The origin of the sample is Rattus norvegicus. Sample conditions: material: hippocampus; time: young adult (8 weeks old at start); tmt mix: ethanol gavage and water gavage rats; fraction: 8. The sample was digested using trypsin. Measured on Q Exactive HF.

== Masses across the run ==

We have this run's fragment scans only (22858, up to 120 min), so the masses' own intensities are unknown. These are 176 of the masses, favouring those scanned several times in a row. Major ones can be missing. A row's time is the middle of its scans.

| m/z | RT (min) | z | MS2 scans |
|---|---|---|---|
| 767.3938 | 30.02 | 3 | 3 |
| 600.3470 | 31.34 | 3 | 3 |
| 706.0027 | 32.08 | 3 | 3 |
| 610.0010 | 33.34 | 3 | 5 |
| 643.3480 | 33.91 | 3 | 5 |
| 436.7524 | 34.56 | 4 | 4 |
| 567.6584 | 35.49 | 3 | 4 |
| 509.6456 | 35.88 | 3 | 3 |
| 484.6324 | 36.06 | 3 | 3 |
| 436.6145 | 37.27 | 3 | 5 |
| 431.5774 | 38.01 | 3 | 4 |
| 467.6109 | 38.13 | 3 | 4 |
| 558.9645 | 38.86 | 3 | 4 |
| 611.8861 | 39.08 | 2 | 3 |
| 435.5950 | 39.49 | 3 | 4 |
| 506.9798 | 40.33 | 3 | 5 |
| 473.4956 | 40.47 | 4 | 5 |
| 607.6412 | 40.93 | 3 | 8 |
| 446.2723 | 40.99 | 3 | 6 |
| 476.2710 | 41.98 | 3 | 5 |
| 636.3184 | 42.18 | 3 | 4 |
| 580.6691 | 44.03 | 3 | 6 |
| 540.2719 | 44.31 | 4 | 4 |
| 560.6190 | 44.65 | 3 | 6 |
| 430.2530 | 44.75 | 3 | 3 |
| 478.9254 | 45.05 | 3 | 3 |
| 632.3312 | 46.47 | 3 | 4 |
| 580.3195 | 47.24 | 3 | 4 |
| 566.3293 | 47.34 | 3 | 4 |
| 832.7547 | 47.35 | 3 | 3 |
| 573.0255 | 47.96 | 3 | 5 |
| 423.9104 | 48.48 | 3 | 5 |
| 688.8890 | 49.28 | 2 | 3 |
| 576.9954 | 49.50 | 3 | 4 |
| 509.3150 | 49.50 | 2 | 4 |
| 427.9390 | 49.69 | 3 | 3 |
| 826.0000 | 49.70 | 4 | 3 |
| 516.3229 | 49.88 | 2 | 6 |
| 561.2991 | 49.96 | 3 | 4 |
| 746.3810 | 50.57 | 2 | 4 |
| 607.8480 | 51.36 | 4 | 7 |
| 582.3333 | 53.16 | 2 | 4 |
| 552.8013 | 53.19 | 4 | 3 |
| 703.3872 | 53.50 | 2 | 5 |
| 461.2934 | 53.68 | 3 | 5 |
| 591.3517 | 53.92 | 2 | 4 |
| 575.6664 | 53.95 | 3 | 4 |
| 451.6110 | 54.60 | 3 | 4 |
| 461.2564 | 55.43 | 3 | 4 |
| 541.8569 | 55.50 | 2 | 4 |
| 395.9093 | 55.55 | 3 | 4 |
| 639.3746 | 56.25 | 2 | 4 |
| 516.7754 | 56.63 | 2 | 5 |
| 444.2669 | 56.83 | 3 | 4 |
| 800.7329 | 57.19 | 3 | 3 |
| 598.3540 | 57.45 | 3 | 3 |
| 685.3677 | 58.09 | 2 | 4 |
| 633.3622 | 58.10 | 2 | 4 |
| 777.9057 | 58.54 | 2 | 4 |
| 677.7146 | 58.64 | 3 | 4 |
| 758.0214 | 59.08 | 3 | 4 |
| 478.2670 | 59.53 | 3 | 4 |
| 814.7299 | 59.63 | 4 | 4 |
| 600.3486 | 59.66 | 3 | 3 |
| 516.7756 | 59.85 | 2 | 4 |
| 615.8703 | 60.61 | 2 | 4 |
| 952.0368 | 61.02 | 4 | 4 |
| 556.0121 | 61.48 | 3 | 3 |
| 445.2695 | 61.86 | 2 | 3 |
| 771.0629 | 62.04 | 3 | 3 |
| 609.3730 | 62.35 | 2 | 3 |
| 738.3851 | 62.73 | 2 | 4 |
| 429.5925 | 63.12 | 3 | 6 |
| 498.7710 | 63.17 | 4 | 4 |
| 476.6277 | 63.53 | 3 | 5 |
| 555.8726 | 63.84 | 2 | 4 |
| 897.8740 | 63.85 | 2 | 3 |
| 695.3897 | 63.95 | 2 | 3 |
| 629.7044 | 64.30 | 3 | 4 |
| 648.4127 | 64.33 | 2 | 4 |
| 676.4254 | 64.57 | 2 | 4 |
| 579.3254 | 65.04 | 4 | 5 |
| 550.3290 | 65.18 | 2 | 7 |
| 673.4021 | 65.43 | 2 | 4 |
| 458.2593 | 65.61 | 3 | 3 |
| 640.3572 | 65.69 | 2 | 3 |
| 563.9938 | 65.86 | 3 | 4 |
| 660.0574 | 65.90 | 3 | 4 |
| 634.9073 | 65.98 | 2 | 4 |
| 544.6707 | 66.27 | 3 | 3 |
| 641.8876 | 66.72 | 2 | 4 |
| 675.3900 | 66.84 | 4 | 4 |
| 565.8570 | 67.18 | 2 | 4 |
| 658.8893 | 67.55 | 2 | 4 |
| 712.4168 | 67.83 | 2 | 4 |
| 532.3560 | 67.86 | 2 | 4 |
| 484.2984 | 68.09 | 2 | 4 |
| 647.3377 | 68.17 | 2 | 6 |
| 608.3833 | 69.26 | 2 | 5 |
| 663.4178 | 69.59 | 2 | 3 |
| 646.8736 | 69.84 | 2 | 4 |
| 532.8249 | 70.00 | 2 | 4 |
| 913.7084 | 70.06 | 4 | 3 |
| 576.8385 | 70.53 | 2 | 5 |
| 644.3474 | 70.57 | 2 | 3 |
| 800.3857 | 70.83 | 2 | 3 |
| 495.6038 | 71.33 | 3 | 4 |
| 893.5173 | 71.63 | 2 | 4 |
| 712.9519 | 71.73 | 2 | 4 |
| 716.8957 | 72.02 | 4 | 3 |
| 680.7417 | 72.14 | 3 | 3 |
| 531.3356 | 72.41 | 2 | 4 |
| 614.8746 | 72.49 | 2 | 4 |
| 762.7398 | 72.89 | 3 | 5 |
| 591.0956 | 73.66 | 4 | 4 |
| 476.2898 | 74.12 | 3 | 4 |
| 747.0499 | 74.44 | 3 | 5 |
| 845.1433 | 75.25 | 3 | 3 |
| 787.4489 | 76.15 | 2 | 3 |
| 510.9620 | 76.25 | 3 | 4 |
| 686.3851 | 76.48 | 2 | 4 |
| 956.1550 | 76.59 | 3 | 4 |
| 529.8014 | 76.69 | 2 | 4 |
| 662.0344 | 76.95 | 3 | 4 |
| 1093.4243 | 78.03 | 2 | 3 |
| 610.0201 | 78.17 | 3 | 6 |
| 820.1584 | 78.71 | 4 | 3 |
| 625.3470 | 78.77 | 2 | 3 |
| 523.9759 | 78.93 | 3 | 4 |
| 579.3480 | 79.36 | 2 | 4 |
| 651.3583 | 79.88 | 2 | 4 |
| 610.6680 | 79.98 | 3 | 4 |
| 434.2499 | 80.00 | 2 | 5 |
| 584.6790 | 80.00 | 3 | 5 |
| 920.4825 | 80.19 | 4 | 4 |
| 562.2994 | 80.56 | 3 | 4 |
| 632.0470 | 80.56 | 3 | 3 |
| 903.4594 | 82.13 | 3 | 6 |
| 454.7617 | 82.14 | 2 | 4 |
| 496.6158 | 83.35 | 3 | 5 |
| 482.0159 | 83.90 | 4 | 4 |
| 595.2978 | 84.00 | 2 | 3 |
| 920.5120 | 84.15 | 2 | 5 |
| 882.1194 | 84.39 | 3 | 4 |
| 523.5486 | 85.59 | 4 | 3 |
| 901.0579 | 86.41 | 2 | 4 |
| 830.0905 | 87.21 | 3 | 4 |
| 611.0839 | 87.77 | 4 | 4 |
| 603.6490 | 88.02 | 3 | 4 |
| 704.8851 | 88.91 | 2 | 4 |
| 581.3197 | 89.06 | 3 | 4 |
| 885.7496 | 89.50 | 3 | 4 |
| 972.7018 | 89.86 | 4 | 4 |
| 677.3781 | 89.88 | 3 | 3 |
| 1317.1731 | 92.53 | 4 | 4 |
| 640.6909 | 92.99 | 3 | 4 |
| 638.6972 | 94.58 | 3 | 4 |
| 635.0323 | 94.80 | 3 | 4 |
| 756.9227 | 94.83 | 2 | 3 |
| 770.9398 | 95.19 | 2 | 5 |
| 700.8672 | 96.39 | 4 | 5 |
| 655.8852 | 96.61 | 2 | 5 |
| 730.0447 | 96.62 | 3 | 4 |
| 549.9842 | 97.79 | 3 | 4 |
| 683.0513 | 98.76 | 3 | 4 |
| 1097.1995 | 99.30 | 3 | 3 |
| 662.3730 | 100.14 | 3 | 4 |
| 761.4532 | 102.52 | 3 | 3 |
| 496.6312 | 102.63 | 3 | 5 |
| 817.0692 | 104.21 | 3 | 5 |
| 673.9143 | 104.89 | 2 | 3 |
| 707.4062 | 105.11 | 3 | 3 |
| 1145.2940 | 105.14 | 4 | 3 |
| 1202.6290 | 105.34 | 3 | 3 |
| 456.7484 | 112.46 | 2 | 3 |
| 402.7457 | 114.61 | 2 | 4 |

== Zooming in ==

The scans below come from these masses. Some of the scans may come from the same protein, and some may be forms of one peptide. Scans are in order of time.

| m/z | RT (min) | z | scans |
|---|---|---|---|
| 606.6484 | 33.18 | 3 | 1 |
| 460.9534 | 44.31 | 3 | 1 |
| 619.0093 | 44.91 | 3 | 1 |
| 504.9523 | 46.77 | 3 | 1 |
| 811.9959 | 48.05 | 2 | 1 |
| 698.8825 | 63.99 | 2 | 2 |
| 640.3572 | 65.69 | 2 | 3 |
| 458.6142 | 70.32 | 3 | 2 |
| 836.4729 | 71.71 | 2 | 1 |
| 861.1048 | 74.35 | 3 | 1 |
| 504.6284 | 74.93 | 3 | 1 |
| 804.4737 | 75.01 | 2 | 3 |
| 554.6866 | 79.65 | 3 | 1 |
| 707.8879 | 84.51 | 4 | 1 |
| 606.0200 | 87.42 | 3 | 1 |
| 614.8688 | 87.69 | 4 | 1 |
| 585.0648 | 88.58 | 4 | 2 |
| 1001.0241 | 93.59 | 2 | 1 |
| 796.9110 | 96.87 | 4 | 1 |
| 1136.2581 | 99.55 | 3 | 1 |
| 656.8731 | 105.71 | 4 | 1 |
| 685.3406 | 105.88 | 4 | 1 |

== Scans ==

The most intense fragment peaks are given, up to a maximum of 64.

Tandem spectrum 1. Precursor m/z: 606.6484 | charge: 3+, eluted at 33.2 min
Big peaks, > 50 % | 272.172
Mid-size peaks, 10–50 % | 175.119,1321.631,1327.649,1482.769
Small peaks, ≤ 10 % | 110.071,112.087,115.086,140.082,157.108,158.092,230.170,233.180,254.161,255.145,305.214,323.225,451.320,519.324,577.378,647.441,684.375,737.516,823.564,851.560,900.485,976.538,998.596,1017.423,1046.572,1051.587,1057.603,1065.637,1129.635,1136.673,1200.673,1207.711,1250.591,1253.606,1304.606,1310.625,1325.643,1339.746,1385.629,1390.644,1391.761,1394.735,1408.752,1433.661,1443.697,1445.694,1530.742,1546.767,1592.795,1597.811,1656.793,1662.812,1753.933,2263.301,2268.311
Peptide candidates: {"(+304.21)-K(+304.21)NM(+15.99)MAAC(+57.02)DPR": "fairly confident", "(+304.21)-K(+304.21)NMM(+15.99)AAC(+57.02)DPR": "doubtful"}
From: Tubulin beta-2A chain (Tubb2a, P85108) (or a close relative)
Interpreted peaks under the best match: 272.172 = y2; 1482.769 = b8-CH4SO; 175.119 = y1; 1546.767 = b8; 255.145 = y2-NH3; 1136.673 = b5-CH4SO; 823.564 = a2; 1065.637 = b4-CH4SO; 254.161 = y2-H2O; 1207.711 = b6-CH4SO; 1200.673 = b5; 851.560 = b2; 305.214 = whole tag; 1129.635 = b4; 737.516 = b1; 998.596 = b3; 158.092 = y1-NH3; 112.087 = Imm-R-NH3; 157.108 = y1-H2O; 1017.423 = y9-CH4SO

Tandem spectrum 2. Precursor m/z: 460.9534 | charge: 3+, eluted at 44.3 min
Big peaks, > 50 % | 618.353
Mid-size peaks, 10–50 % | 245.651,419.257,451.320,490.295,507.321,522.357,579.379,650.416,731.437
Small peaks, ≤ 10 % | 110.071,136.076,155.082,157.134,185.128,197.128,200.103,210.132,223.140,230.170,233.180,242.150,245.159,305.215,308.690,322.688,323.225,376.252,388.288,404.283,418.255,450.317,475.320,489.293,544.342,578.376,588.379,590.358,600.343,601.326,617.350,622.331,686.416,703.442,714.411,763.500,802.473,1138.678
Peptide candidates: {"(+304.21)-NAQLAGAK(+304.21)": "confident"}
From: Glutamate carboxypeptidase 2 (Folh1, P70627)
Interpreted peaks: 618.353 = b3; 579.379 = y3; 419.257 = b1; 451.320 = y1; 490.295 = b2; 650.416 = y4; 522.357 = y2; 731.437 = b4; 590.358 = a3; 305.215 = whole tag; 601.326 = b3-NH3; 200.103 = internal AQ; 763.500 = y5; 714.411 = b4-NH3; 703.442 = a4; 600.343 = b3-H2O; 157.134 = internal LA-CO; 185.128 = internal LA; 242.150 = internal QL; 802.473 = b5

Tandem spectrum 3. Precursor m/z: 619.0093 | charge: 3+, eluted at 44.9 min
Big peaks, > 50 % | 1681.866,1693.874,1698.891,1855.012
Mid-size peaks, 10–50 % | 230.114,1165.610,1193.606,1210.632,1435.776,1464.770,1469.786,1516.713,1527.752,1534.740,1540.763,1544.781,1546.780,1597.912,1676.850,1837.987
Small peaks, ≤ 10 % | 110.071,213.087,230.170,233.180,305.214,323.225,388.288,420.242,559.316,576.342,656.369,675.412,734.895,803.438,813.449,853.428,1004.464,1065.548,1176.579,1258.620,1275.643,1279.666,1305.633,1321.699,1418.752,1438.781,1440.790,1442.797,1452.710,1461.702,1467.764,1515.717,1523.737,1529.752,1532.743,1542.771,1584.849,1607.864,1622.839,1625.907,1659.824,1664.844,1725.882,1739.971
Peptide candidates: {"(+304.21)-DRPFMGGQK(+304.21)PN": "confident"}
From: Prostaglandin E synthase 2 (Ptges2, D4AE56)
Interpreted peaks: 1855.012 = parent; 230.114 = y2; 1193.606 = b8; 1165.610 = y8-NH3; 1597.912 = a9; 1435.776 = y10; 305.214 = whole tag; 803.438 = b4-NH3; 559.316 = b2-NH3; 420.242 = b1; 1065.548 = b7; 1625.907 = b9; 656.369 = b3-NH3; 1418.752 = y10-NH3; 213.087 = y2-NH3; 576.342 = b2; 1176.579 = b8-NH3

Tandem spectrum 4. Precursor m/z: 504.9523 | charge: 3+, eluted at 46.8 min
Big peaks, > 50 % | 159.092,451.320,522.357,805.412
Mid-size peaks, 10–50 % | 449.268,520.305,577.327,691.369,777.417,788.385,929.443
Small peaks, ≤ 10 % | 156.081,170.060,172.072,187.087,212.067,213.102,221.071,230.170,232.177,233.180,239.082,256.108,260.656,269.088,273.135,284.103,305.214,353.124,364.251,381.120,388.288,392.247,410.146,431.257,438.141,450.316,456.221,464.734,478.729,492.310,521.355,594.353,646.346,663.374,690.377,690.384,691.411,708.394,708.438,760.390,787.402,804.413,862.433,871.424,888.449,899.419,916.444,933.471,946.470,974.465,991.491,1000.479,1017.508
Peptide candidates: {"(+304.21)-SGAGNNWAK(+304.21)": "confident"}
From: Tubulin beta-2A chain (Tubb2a, P85108) (or a close relative)
Interpreted peaks: 159.092 = Imm-W; 522.357 = y2; 451.320 = y1; 805.412 = b6; 691.369 = b5; 520.305 = b3; 577.327 = b4; 449.268 = b2; 788.385 = b6-NH3; 777.417 = a6; 708.438 = y3; 392.247 = b1; 492.310 = a3; 305.214 = whole tag; 663.374 = a5; 691.411 = y3-NH3; 974.465 = b7-NH3; 172.072 = internal GN; 991.491 = b7; 787.402 = b6-H2O; 431.257 = b2-H2O; 364.251 = a1

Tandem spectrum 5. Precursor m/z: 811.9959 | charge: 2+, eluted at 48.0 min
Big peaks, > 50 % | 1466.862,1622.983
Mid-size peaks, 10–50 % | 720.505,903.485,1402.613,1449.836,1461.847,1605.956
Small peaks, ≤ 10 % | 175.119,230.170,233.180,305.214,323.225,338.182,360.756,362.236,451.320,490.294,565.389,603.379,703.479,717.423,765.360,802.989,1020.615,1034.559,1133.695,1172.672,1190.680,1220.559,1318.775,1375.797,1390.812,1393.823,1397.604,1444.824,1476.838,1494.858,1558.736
Peptide candidates: {"(+304.21)-GQLNADLRK(+304.21)": "fairly confident"}
From: Tubulin beta-2A chain (Tubb2a, P85108) (or a close relative)
Interpreted peaks: 1622.983 = parent; 720.505 = y3; 903.485 = b6; 451.320 = y1; 490.294 = b2; 305.214 = whole tag; 703.479 = y3-NH3; 1020.615 = y6; 802.989 = parent-H2O++; 362.236 = b1; 717.423 = b4; 1133.695 = y7; 603.379 = b3; 1172.672 = b8

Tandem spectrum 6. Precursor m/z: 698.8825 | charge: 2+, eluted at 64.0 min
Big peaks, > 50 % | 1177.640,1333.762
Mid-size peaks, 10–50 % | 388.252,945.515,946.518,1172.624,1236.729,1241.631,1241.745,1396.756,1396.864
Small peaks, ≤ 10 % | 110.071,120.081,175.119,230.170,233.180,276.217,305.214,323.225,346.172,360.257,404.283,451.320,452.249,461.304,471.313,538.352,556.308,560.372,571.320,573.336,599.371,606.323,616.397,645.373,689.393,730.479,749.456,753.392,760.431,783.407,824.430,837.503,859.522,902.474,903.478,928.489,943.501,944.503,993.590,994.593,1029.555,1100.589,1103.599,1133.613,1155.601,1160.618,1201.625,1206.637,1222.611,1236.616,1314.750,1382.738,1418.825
Peptide candidates: {"(+304.21)-M(+15.99)PGFAPLTSR": "leaning"}
From: Tubulin beta-2A chain (Tubb2a, P85108) (or a close relative), if the peptide is right
Interpreted peaks: 945.515 = y9; 1396.756 = parent; 305.214 = whole tag; 760.431 = b5-CH4SO; 452.249 = b1; 175.119 = y1; 573.336 = y5; 824.430 = b5; 556.308 = y5-NH3; 689.393 = b4-CH4SO; 120.081 = Imm-F; 928.489 = y9-NH3; 903.478 = b6-H2O; 346.172 = y3-NH3; 753.392 = b4; 606.323 = b3

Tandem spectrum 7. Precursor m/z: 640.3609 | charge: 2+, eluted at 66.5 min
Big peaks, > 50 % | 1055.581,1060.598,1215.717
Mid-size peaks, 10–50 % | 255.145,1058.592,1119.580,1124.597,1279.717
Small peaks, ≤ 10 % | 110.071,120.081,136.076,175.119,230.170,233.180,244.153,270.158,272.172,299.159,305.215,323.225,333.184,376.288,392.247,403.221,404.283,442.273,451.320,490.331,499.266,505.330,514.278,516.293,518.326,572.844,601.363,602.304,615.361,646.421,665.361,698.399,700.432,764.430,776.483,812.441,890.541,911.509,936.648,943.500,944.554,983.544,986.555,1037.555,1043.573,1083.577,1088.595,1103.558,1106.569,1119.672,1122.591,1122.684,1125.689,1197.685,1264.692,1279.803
Peptide candidates: {"(+304.21)-VNM(+15.99)VPFPR": "fairly confident"}
From: Tubulin beta-2A chain (Tubb2a, P85108) (or a close relative)
Interpreted peaks: 1279.717 = parent; 255.145 = y2-NH3; 700.432 = b4-CH4SO; 516.293 = y4; 812.441 = y7-CH4SO; 404.283 = b1; 764.430 = b4; 665.361 = b3; 305.215 = whole tag; 272.172 = y2; 490.331 = a2; 601.363 = b3-CH4SO; 376.288 = a1; 518.326 = b2; 175.119 = y1; 944.554 = b6-CH4SO; 615.361 = y5; 499.266 = y4-NH3; 120.081 = Imm-F; 698.399 = y6-CH4SO

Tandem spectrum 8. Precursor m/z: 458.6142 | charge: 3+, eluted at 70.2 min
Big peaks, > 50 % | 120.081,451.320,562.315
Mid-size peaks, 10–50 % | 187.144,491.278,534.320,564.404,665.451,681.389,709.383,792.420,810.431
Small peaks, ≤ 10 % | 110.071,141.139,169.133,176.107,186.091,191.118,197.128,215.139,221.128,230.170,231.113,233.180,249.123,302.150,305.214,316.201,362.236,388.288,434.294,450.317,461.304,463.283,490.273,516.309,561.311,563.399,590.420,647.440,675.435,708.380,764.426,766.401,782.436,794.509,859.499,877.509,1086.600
Peptide candidates: {"(+304.21)-GEAFTLK(+304.21)": "confident"}
From: Alpha-1-inhibitor 3 (A1i3, P14046) (or a close relative)
Interpreted peaks: 451.320 = y1; 120.081 = Imm-F; 562.315 = b3; 491.278 = b2; 564.404 = y2; 709.383 = b4; 792.420 = b5-H2O; 187.144 = internal TL-CO; 665.451 = y3; 534.320 = a3; 681.389 = a4; 810.431 = b5; 305.214 = whole tag; 463.283 = a2; 362.236 = b1; 231.113 = internal FT-H2O; 782.436 = a5; 249.123 = internal FT; 215.139 = internal TL; 221.128 = internal FT-CO; 647.440 = y3-H2O; 794.509 = y4-H2O; 197.128 = internal TL-H2O; 434.294 = y1-NH3

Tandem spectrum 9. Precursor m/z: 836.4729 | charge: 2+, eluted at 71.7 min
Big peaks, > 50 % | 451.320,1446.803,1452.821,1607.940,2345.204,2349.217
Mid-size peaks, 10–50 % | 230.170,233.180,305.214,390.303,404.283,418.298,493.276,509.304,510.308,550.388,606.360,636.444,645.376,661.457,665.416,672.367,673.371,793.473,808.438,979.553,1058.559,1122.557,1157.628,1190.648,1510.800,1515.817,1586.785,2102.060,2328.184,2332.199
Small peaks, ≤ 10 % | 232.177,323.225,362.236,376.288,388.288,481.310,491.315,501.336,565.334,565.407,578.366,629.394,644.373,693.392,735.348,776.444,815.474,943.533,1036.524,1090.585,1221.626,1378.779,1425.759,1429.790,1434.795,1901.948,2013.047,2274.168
Peptide candidates: {"(+304.21)-IM(+15.99)QWQDVK(+304.21)": "confident"}
From: Alpha-1-inhibitor 3 (A1i3, P14046) (or a close relative)
Interpreted peaks: 451.320 = y1; 305.214 = whole tag; 418.298 = b1; 550.388 = y2; 1058.559 = b6-CH4SO; 390.303 = a1; 1190.648 = y7-CH4SO; 793.473 = y4; 979.553 = y5; 665.416 = y3; 1122.557 = b6; 1157.628 = b7-CH4SO; 629.394 = b3-CH4SO; 1090.585 = y6-NH3; 943.533 = b5-CH4SO; 1221.626 = b7; 693.392 = b3; 815.474 = b4-CH4SO; 565.334 = b2; 776.444 = y4-NH3; 501.336 = b2-CH4SO

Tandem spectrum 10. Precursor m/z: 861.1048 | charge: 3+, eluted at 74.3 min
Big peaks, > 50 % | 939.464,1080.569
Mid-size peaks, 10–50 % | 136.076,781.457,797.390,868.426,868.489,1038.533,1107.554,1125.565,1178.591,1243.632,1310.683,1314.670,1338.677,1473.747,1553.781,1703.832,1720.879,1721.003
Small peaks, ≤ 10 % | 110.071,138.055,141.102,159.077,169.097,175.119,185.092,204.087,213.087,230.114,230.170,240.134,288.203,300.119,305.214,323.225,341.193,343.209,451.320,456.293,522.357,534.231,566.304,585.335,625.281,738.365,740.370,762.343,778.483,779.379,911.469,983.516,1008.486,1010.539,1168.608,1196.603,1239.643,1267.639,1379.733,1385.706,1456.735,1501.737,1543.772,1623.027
Peptide candidates: {"(+42.01)-AARPQSSGAAVSAAAYPDSPVELPAR": "confident"}
From: Transmembrane protein 42 (Predicted), isoform CRA_c (Tmem42, A6I498)
Interpreted peaks: 1080.569 = y10; 939.464 = b10; 868.426 = b9; 868.489 = y8; 1107.554 = b12-H2O; 1038.533 = b11; 1243.632 = y11; 1314.670 = y12; 781.457 = y7; 1125.565 = b12; 1338.677 = b15; 1473.747 = a16; 797.390 = b8; 1310.683 = a15; 136.076 = Imm-Y; 1178.591 = b13-H2O; 983.516 = y9; 456.293 = y4; 1501.737 = b16; 343.209 = y3; 1267.639 = b14; 1010.539 = a11; 1385.706 = y13; 1456.735 = y14; 175.119 = y1; 169.097 = internal PA; 779.379 = b8-H2O; 341.193 = b3; 911.469 = a10; 300.119 = internal PDS; 1196.603 = b13; 213.087 = internal PD; 566.304 = b5; 185.092 = b2; 141.102 = internal PA-CO; 585.335 = y5; 230.114 = internal SAA; 1543.772 = y15; 1239.643 = a14; 159.077 = internal SA; 625.281 = internal PDSPVE; 1168.608 = a13; 740.370 = b7

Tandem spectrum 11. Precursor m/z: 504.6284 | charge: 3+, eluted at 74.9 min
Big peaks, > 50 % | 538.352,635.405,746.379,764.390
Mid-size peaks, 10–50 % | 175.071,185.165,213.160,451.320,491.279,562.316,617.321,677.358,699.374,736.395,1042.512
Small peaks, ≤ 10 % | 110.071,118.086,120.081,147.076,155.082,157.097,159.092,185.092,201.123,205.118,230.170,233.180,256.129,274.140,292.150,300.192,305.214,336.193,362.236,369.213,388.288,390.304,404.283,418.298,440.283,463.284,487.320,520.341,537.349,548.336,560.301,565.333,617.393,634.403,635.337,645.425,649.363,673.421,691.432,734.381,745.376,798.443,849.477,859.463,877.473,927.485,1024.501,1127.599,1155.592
Peptide candidates: {"(+304.21)-GEWSLPSK(+304.21)": "confident"}
From: Palmitoyl-protein thioesterase ABHD10, mitochondrial (Abhd10, Q5I0K5)
Interpreted peaks: 635.405 = y3; 538.352 = y2; 746.379 = b4-H2O; 764.390 = b4; 451.320 = y1; 677.358 = b3; 491.279 = b2; 736.395 = a4; 649.363 = a3; 305.214 = whole tag; 157.097 = internal PS-CO; 849.477 = a5; 362.236 = b1; 159.092 = Imm-W; 877.473 = b5; 185.092 = internal PS; 859.463 = b5-H2O; 463.284 = a2; 520.341 = y2-H2O; 617.393 = y3-H2O; 201.123 = internal SL

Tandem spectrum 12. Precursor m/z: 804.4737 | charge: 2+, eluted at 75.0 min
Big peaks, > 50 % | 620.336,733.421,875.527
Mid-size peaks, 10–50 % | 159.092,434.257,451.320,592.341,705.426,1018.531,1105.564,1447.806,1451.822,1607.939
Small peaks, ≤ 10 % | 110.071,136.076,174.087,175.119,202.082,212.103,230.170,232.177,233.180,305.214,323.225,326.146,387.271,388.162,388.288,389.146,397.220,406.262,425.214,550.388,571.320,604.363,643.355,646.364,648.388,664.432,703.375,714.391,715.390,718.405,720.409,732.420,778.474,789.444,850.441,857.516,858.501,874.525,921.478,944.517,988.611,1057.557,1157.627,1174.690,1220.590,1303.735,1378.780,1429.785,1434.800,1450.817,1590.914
Peptide candidates: {"(+304.21)-EWIPNNVK(+304.21)": "confident"}
From: Tubulin beta-2A chain (Tubb2a, P85108) (or a close relative)
Interpreted peaks: 875.527 = y5; 733.421 = b3; 620.336 = b2; 1607.939 = parent; 434.257 = b1; 451.320 = y1; 705.426 = a3; 159.092 = Imm-W; 592.341 = a2; 664.432 = y3; 858.501 = y5-NH3; 988.611 = y6; 305.214 = whole tag; 550.388 = y2; 1157.627 = b7; 778.474 = y4; 1174.690 = y7; 406.262 = a1; 326.146 = internal PNN; 944.517 = b5; 425.214 = internal PNNV; 212.103 = internal PN

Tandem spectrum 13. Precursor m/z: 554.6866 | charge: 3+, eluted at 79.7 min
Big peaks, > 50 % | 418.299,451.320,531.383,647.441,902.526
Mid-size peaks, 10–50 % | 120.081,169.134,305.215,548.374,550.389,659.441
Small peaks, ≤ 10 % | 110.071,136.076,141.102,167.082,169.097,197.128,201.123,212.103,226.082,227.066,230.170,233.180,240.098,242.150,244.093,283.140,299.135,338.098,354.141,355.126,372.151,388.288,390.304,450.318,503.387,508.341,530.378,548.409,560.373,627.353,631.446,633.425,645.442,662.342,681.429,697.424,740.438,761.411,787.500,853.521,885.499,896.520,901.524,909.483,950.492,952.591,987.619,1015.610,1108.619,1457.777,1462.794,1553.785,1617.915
Peptide candidates: {"(+304.21)-IIQQDIPVK(+304.21)": "confident"}
From: Alpha-1-inhibitor 3 (A1i3, P14046) (or a close relative)
Interpreted peaks: 647.441 = y3; 451.320 = y1; 902.526 = b5; 531.383 = b2; 418.299 = b1; 550.389 = y2; 659.441 = b3; 169.134 = internal PV-CO; 305.215 = whole tag; 390.304 = a1; 244.093 = internal QD; 787.500 = b4; 885.499 = b5-NH3; 197.128 = internal PV; 1015.610 = b6; 372.151 = internal QQD; 242.150 = internal IQ; 503.387 = a2; 631.446 = a3; 987.619 = a6

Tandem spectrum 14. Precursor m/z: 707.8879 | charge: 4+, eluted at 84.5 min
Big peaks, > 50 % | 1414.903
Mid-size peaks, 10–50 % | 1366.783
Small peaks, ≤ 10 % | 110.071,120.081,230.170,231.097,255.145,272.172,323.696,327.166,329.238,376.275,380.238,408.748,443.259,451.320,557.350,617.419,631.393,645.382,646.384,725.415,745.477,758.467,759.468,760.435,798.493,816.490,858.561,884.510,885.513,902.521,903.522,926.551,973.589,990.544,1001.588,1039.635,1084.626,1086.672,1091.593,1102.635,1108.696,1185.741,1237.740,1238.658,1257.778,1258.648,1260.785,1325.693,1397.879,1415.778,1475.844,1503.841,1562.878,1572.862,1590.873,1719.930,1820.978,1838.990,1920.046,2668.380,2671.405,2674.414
Peptide candidates: {"(+304.21)-QSGVK(+304.21)EEHSFTVMEFVLPR": "confident"}
From: Alpha-1-inhibitor 3 (A1i3, P14046) (or a close relative)
Interpreted peaks: 1366.783 = b7; 1820.978 = b11-H2O; 110.071 = Imm-H; 1503.841 = b8; 1091.593 = y9; 1590.873 = b9; 1237.740 = b6; 760.435 = y6; 1572.862 = b9-H2O; 990.544 = y8; 631.393 = y5; 1238.658 = y10; 1325.693 = y11; 1108.696 = b5; 120.081 = Imm-F; 1838.990 = b11; 1475.844 = a8; 1562.878 = a9; 1719.930 = b10-H2O; 255.145 = y2-NH3; 1920.046 = b12-H2O; 272.172 = y2

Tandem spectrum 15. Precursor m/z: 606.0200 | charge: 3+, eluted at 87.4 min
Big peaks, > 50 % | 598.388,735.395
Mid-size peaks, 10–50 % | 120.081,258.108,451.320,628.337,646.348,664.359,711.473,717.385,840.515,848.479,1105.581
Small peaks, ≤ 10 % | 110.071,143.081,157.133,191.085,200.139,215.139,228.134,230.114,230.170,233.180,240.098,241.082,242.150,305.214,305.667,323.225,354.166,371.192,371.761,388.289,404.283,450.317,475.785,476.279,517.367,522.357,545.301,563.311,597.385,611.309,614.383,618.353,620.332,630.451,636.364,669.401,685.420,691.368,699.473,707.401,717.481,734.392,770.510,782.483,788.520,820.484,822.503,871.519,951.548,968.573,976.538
Peptide candidates: {"(+304.21)-GNSTAIQELFK(+304.21)": "confident"}
From: Tubulin beta-2A chain (Tubb2a, P85108) (or a close relative)
Interpreted peaks: 735.395 = b5; 598.388 = y2; 451.320 = y1; 848.479 = b6; 717.385 = b5-H2O; 646.348 = b4-H2O; 664.359 = b4; 711.473 = y3; 120.081 = Imm-F; 840.515 = y4; 258.108 = internal QE; 1105.581 = b8; 707.401 = a5; 242.150 = internal IQ; 563.311 = b3; 976.538 = b7; 305.214 = whole tag; 371.192 = internal IQE; 476.279 = b2; 820.484 = a6; 951.548 = y5-NH3; 968.573 = y5; 240.098 = internal QE-H2O; 230.114 = internal QE-CO; 822.503 = y4-H2O; 545.301 = b3-H2O; 636.364 = a4; 475.785 = y5-H2O++

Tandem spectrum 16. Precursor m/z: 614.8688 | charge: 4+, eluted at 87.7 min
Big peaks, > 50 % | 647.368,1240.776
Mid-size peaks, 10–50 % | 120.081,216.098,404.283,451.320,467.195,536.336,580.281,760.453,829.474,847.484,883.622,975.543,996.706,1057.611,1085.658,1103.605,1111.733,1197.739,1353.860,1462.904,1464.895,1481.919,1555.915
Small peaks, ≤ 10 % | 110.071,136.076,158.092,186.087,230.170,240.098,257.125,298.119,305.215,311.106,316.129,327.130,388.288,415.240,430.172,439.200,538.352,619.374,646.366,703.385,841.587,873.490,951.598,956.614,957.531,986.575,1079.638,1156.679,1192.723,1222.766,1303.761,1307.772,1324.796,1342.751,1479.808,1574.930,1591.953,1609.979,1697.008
Peptide candidates: {"(+304.21)-VDQLSQQLEDLK(+304.21)K(+304.21)": "confident"}
From: Protein phosphatase 1, regulatory subunit 13B (Ppp1r13b, A0ABK0LM46)
Interpreted peaks: 647.368 = b3; 1240.776 = y5; 1353.860 = y6; 760.453 = b4; 1111.733 = y4; 451.320 = y1; 847.484 = b5; 996.706 = y3; 1481.919 = y7; 883.622 = y2; 404.283 = b1; 829.474 = b5-H2O; 1464.895 = y7-NH3; 1103.605 = b7; 216.098 = internal SQ; 975.543 = b6; 305.215 = whole tag; 1591.953 = y8-H2O; 1697.008 = y9; 957.531 = b6-H2O; 619.374 = a3; 1222.766 = y5-H2O; 1609.979 = y8; 257.125 = internal QQ

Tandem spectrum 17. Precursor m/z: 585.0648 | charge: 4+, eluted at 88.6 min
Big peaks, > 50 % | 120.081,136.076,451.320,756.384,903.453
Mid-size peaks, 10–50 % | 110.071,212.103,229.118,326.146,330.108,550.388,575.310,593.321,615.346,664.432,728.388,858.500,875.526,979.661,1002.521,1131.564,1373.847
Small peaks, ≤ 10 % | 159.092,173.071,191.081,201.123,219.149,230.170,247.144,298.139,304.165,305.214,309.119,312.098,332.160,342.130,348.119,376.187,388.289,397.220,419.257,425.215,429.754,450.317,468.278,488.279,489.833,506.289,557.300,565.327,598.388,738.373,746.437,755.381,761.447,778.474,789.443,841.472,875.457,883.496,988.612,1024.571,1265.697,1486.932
Compared with scan 12, this peptide measures about 729.30 Da heavier. Shared peaks include scan 12's y1, y2, y3, y4, y5 and y6.
Peptide candidates: {"(+304.21)-NSSYFVEW(+31.99)IPNNVK(+304.21)": "fairly confident"}
From: Tubulin beta-2A chain (Tubb2a, P85108) (or a close relative)
Interpreted peaks: 451.320 = y1; 120.081 = Imm-F; 756.384 = b4; 136.076 = Imm-Y; 903.453 = b5; 875.526 = y5; 593.321 = b3; 575.310 = b3-H2O; 1131.564 = b7; 1002.521 = b6; 326.146 = internal PNN; 212.103 = internal PN; 550.388 = y2; 728.388 = a4; 664.432 = y3; 330.108 = internal EW(+31.99)-H2O; 229.118 = internal VE; 858.500 = y5-NH3; 506.289 = b2; 305.214 = whole tag; 419.257 = b1; 778.474 = y4; 738.373 = b4-H2O; 875.457 = a5; 201.123 = internal VE-CO; 219.149 = internal FV-CO; 332.160 = internal W(+31.99)I; 348.119 = internal EW(+31.99); 425.215 = internal PNNV; 247.144 = internal FV; 429.754 = y5-NH3++; 565.327 = a3; 304.165 = internal W(+31.99)I-CO; 761.447 = y4-NH3; 488.279 = b2-H2O; 159.092 = Imm-W; 988.612 = y6; 376.187 = internal FVE

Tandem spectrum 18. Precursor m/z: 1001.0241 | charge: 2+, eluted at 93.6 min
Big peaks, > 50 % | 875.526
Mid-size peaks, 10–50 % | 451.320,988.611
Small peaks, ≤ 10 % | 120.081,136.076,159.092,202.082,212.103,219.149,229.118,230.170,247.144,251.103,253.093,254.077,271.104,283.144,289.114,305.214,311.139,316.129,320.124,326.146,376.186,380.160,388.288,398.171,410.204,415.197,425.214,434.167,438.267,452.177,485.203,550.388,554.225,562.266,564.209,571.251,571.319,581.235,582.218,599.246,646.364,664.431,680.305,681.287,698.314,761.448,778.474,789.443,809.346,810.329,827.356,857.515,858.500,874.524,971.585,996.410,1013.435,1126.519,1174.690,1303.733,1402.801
Relative to scan 17, this peptide measures about 336.20 Da lighter. Shared peaks include scan 17's y1, y2, y3, y4, y5 and y6.
Peptide candidates: {"NSSYFVEWIPNNVK(+304.21)": "confident"}
From: Tubulin beta-2A chain (Tubb2a, P85108) (or a close relative)
Interpreted peaks: 875.526 = y5; 451.320 = y1; 988.611 = y6; 858.500 = y5-NH3; 664.431 = y3; 271.104 = b3-H2O; 434.167 = b4-H2O; 550.388 = y2; 202.082 = b2; 778.474 = y4; 1174.690 = y7; 599.246 = b5; 326.146 = internal PNN; 136.076 = Imm-Y; 1303.733 = y8; 398.171 = internal SYF; 120.081 = Imm-F; 810.329 = b7-NH3; 1013.435 = b8; 827.356 = b7; 159.092 = Imm-W; 582.218 = b5-NH3; 425.214 = internal PNNV; 452.177 = b4; 376.186 = internal FVE; 698.314 = b6; 311.139 = internal YF; 247.144 = internal FV; 305.214 = whole tag; 680.305 = b6-H2O; 681.287 = b6-NH3; 1126.519 = b9; 581.235 = b5-H2O; 415.197 = internal VEW; 316.129 = internal EW; 219.149 = internal FV-CO; 996.410 = b8-NH3; 289.114 = b3; 571.251 = a5; 809.346 = b7-H2O; 410.204 = internal YFV; 562.266 = internal FVEW; 971.585 = y6-NH3; 485.203 = internal SSYF; 283.144 = internal YF-CO; 229.118 = internal VE; 380.160 = internal SYF-H2O; 251.103 = internal SY; 1402.801 = y9; 212.103 = internal PN; 761.448 = y4-NH3

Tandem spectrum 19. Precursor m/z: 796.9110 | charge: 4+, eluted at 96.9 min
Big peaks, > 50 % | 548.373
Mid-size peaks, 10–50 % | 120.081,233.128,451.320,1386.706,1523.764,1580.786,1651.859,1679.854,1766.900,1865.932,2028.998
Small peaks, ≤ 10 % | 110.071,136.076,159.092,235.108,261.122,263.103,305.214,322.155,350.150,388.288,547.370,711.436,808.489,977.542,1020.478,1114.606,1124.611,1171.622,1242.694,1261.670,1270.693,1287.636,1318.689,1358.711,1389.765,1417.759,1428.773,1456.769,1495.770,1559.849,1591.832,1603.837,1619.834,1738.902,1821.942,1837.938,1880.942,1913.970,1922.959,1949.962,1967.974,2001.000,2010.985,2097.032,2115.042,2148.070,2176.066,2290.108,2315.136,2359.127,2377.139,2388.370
Peptide candidates: {"FDFPDELRPAVVHGVWYFNSPYPK(+304.21)": "confident"}
From: Myelin-associated glycoprotein (Mag, P07722)
Interpreted peaks: 548.373 = y2; 120.081 = Imm-F; 1679.854 = b15; 2028.998 = b17; 1580.786 = b14; 451.320 = y1; 1865.932 = b16; 233.128 = internal PY-CO; 1386.706 = b12; 1651.859 = a15; 1523.764 = b13; 2176.066 = b18; 2359.127 = b20-H2O; 2290.108 = b19; 808.489 = y4; 263.103 = b2; 711.436 = y3; 1837.938 = a16; 136.076 = Imm-Y; 2001.000 = a17; 2377.139 = b20; 110.071 = Imm-H; 261.122 = internal PY; 1287.636 = b11; 235.108 = a2; 1358.711 = a12; 1495.770 = a13; 2148.070 = a18; 1020.478 = b8; 159.092 = Imm-W; 322.155 = internal WY-CO; 350.150 = internal WY; 2010.985 = b17-H2O; 305.214 = whole tag

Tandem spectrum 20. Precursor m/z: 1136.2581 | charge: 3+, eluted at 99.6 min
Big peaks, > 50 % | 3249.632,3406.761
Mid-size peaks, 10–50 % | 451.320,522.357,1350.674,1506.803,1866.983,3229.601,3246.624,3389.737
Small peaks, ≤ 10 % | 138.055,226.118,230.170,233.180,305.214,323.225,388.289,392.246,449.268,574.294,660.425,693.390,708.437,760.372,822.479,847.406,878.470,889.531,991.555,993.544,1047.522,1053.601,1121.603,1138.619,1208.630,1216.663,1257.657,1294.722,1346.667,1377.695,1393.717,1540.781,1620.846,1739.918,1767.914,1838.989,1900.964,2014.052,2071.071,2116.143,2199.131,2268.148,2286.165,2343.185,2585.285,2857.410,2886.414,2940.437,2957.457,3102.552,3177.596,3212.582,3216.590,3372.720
Relative to scan 4, the neutral mass is about 1893.92 Da heavier. Shared peaks include scan 4's b1, b2, y1, y2 and y3. Shifted by that mass: scan 4's b5 to 2585.285 (b22 here).
Peptide candidates: {"(+304.21)-SGPFGQIFRPDNFVFGQSGAGNNWAK(+304.21)": "confident"}
From: Tubulin beta-2A chain (Tubb2a, P85108) (or a close relative)
Interpreted peaks: 3406.761 = parent; 1506.803 = b11; 451.320 = y1; 522.357 = y2; 1866.983 = b14; 2199.131 = b17; 2014.052 = b15; 1208.630 = y9; 708.437 = y3; 993.544 = y6; 305.214 = whole tag; 1767.914 = b13; 1294.722 = b9; 1838.989 = a14; 392.246 = b1; 878.470 = b6; 822.479 = y4; 1121.603 = y8; 2286.165 = b18; 2343.185 = b19; 1393.717 = y11; 2585.285 = b22; 1540.781 = y12; 1620.846 = b12; 1138.619 = b8; 991.555 = b7; 449.268 = b2; 693.390 = b4; 2071.071 = b16; 1739.918 = a13; 2268.148 = b18-H2O; 1900.964 = y15

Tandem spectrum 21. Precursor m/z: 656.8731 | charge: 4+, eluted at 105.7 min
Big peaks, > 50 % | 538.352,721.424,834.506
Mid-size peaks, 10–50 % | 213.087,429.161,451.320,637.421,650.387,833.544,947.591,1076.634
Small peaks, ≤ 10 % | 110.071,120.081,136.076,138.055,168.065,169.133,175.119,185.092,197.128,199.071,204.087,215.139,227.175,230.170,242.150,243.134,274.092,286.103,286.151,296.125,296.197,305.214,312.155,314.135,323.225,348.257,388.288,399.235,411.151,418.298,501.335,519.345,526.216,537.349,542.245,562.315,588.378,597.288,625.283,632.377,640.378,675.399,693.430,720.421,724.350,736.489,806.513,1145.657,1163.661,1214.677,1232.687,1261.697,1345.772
Peptide candidates: {"(+304.21)-ITMALLESSLPDTDPVVSK(+304.21)": "confident"}
From: Alpha-1-inhibitor 3 (A1i3, P14046) (or a close relative)
Interpreted peaks: 834.506 = b5; 721.424 = b4; 538.352 = y2; 637.421 = y3; 429.161 = internal PDTD; 947.591 = b6; 451.320 = y1; 833.544 = y5; 650.387 = b3; 213.087 = internal PD; 1076.634 = b7; 169.133 = internal PV-CO; 1261.697 = y9; 1232.687 = b9-H2O; 197.128 = internal PV; 314.135 = internal PDT; 243.134 = internal LE; 418.298 = b1; 519.345 = b2; 736.489 = y4; 625.283 = internal PDTDPV; 526.216 = internal PDTDP; 1345.772 = b10-H2O; 305.214 = whole tag; 312.155 = internal DPV; 1163.661 = b8; 185.092 = internal PD-CO; 296.125 = internal PDT-H2O; 632.377 = b3-H2O; 806.513 = a5; 296.197 = internal PVV; 693.430 = a4; 215.139 = internal LE-CO; 1145.657 = b8-H2O; 227.175 = internal LL; 501.335 = b2-H2O

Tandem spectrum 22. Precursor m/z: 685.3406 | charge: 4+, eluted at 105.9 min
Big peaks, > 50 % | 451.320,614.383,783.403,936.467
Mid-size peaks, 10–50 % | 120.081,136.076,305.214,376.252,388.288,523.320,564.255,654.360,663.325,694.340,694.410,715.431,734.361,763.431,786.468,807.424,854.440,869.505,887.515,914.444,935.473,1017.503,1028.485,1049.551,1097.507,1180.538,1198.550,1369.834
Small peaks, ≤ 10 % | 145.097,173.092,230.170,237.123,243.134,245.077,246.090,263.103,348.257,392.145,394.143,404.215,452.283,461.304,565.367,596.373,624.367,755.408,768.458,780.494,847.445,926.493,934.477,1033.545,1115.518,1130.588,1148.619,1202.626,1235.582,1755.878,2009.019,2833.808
Peptide candidates: {"(+304.21)-AFMEMNSTMFDELTATYK(+304.21)": "confident"}
From: Serine/threonine-protein phosphatase 2A 56 kDa regulatory subunit (Ppp2r5e, A0ABK0LBC2)
Interpreted peaks: 783.403 = b4; 451.320 = y1; 614.383 = y2; 136.076 = Imm-Y; 654.360 = b3; 523.320 = b2; 715.431 = y3; 914.444 = b5; 786.468 = y4; 305.214 = whole tag; 120.081 = Imm-F; 887.515 = y5; 1028.485 = b6; 376.252 = b1; 1198.550 = b8-H2O; 869.505 = y5-H2O; 1097.507 = b7-H2O; 768.458 = y4-H2O; 1115.518 = b7; 755.408 = a4; 392.145 = internal FDE; 596.373 = y2-H2O; 245.077 = internal DE; 263.103 = internal FD; 246.090 = internal MN; 173.092 = internal TA; 394.143 = internal MFD; 348.257 = a1; 145.097 = internal TA-CO; 243.134 = internal EL

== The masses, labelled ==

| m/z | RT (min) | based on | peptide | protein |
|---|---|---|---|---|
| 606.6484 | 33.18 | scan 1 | (+304.21)-K(+304.21)NM(+15.99)MAAC(+57.02)DPR (site uncertain) | Tubb2a (or a close relative) |
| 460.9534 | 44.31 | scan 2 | (+304.21)-NAQLAGAK(+304.21) | Folh1 |
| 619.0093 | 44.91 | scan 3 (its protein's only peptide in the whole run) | (+304.21)-DRPFMGGQK(+304.21)PN | Ptges2 (rests on one peptide) |
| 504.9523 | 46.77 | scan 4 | (+304.21)-SGAGNNWAK(+304.21) | Tubb2a (or a close relative) |
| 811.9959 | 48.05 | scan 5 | (+304.21)-GQLNADLRK(+304.21) | Tubb2a (or a close relative) |
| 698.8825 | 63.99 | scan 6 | (+304.21)-M(+15.99)PGFAPLTSR (uncertain) | Tubb2a (or a close relative), if the peptide is right |
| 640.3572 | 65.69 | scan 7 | (+304.21)-VNM(+15.99)VPFPR | Tubb2a (or a close relative) |
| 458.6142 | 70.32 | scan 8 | (+304.21)-GEAFTLK(+304.21) | A1i3 (or a close relative) |
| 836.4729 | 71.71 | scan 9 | (+304.21)-IM(+15.99)QWQDVK(+304.21) | A1i3 (or a close relative) |
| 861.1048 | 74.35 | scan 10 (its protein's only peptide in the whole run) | (+42.01)-AARPQSSGAAVSAAAYPDSPVELPAR | Tmem42 (rests on one peptide) |
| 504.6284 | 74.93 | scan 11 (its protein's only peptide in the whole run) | (+304.21)-GEWSLPSK(+304.21) | Abhd10 (rests on one peptide) |
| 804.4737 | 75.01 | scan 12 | (+304.21)-EWIPNNVK(+304.21) | Tubb2a (or a close relative) |
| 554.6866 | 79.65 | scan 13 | (+304.21)-IIQQDIPVK(+304.21) | A1i3 (or a close relative) |
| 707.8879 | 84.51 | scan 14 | (+304.21)-QSGVK(+304.21)EEHSFTVMEFVLPR | A1i3 (or a close relative) |
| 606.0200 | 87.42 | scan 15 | (+304.21)-GNSTAIQELFK(+304.21) | Tubb2a (or a close relative) |
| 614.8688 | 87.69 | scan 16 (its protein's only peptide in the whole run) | (+304.21)-VDQLSQQLEDLK(+304.21)K(+304.21) | Ppp1r13b (rests on one peptide) |
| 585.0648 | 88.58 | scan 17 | (+304.21)-NSSYFVEW(+31.99)IPNNVK(+304.21) | Tubb2a (or a close relative) |
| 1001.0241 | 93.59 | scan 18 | NSSYFVEWIPNNVK(+304.21) | Tubb2a (or a close relative) |
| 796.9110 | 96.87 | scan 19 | FDFPDELRPAVVHGVWYFNSPYPK(+304.21) | Mag |
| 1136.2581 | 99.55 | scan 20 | (+304.21)-SGPFGQIFRPDNFVFGQSGAGNNWAK(+304.21) | Tubb2a (or a close relative) |
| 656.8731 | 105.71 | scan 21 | (+304.21)-ITMALLESSLPDTDPVVSK(+304.21) | A1i3 (or a close relative) |
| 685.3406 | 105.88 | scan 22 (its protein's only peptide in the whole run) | (+304.21)-AFMEMNSTMFDELTATYK(+304.21) | Ppp2r5e (rests on one peptide) |

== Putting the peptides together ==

- Scans 1, 4, 5, 7, 12, 15, 17, 18 and 20: 8 peptides of Tubulin beta-2A chain (Tubb2a, P85108). These scans cover residues 78-103, 244-252, 255-262, 297-306, 337-350 and 369-379 of its 445 residues. Each could also come from a close relative. Scan 6 may belong here too.
- Scans 8, 9, 13, 14 and 21: 5 peptides of Alpha-1-inhibitor 3 (A1i3, P14046). These scans cover residues 175-182, 210-228, 808-814, 1108-1126 and 1435-1443 of its 1477 residues. Each could also come from a close relative.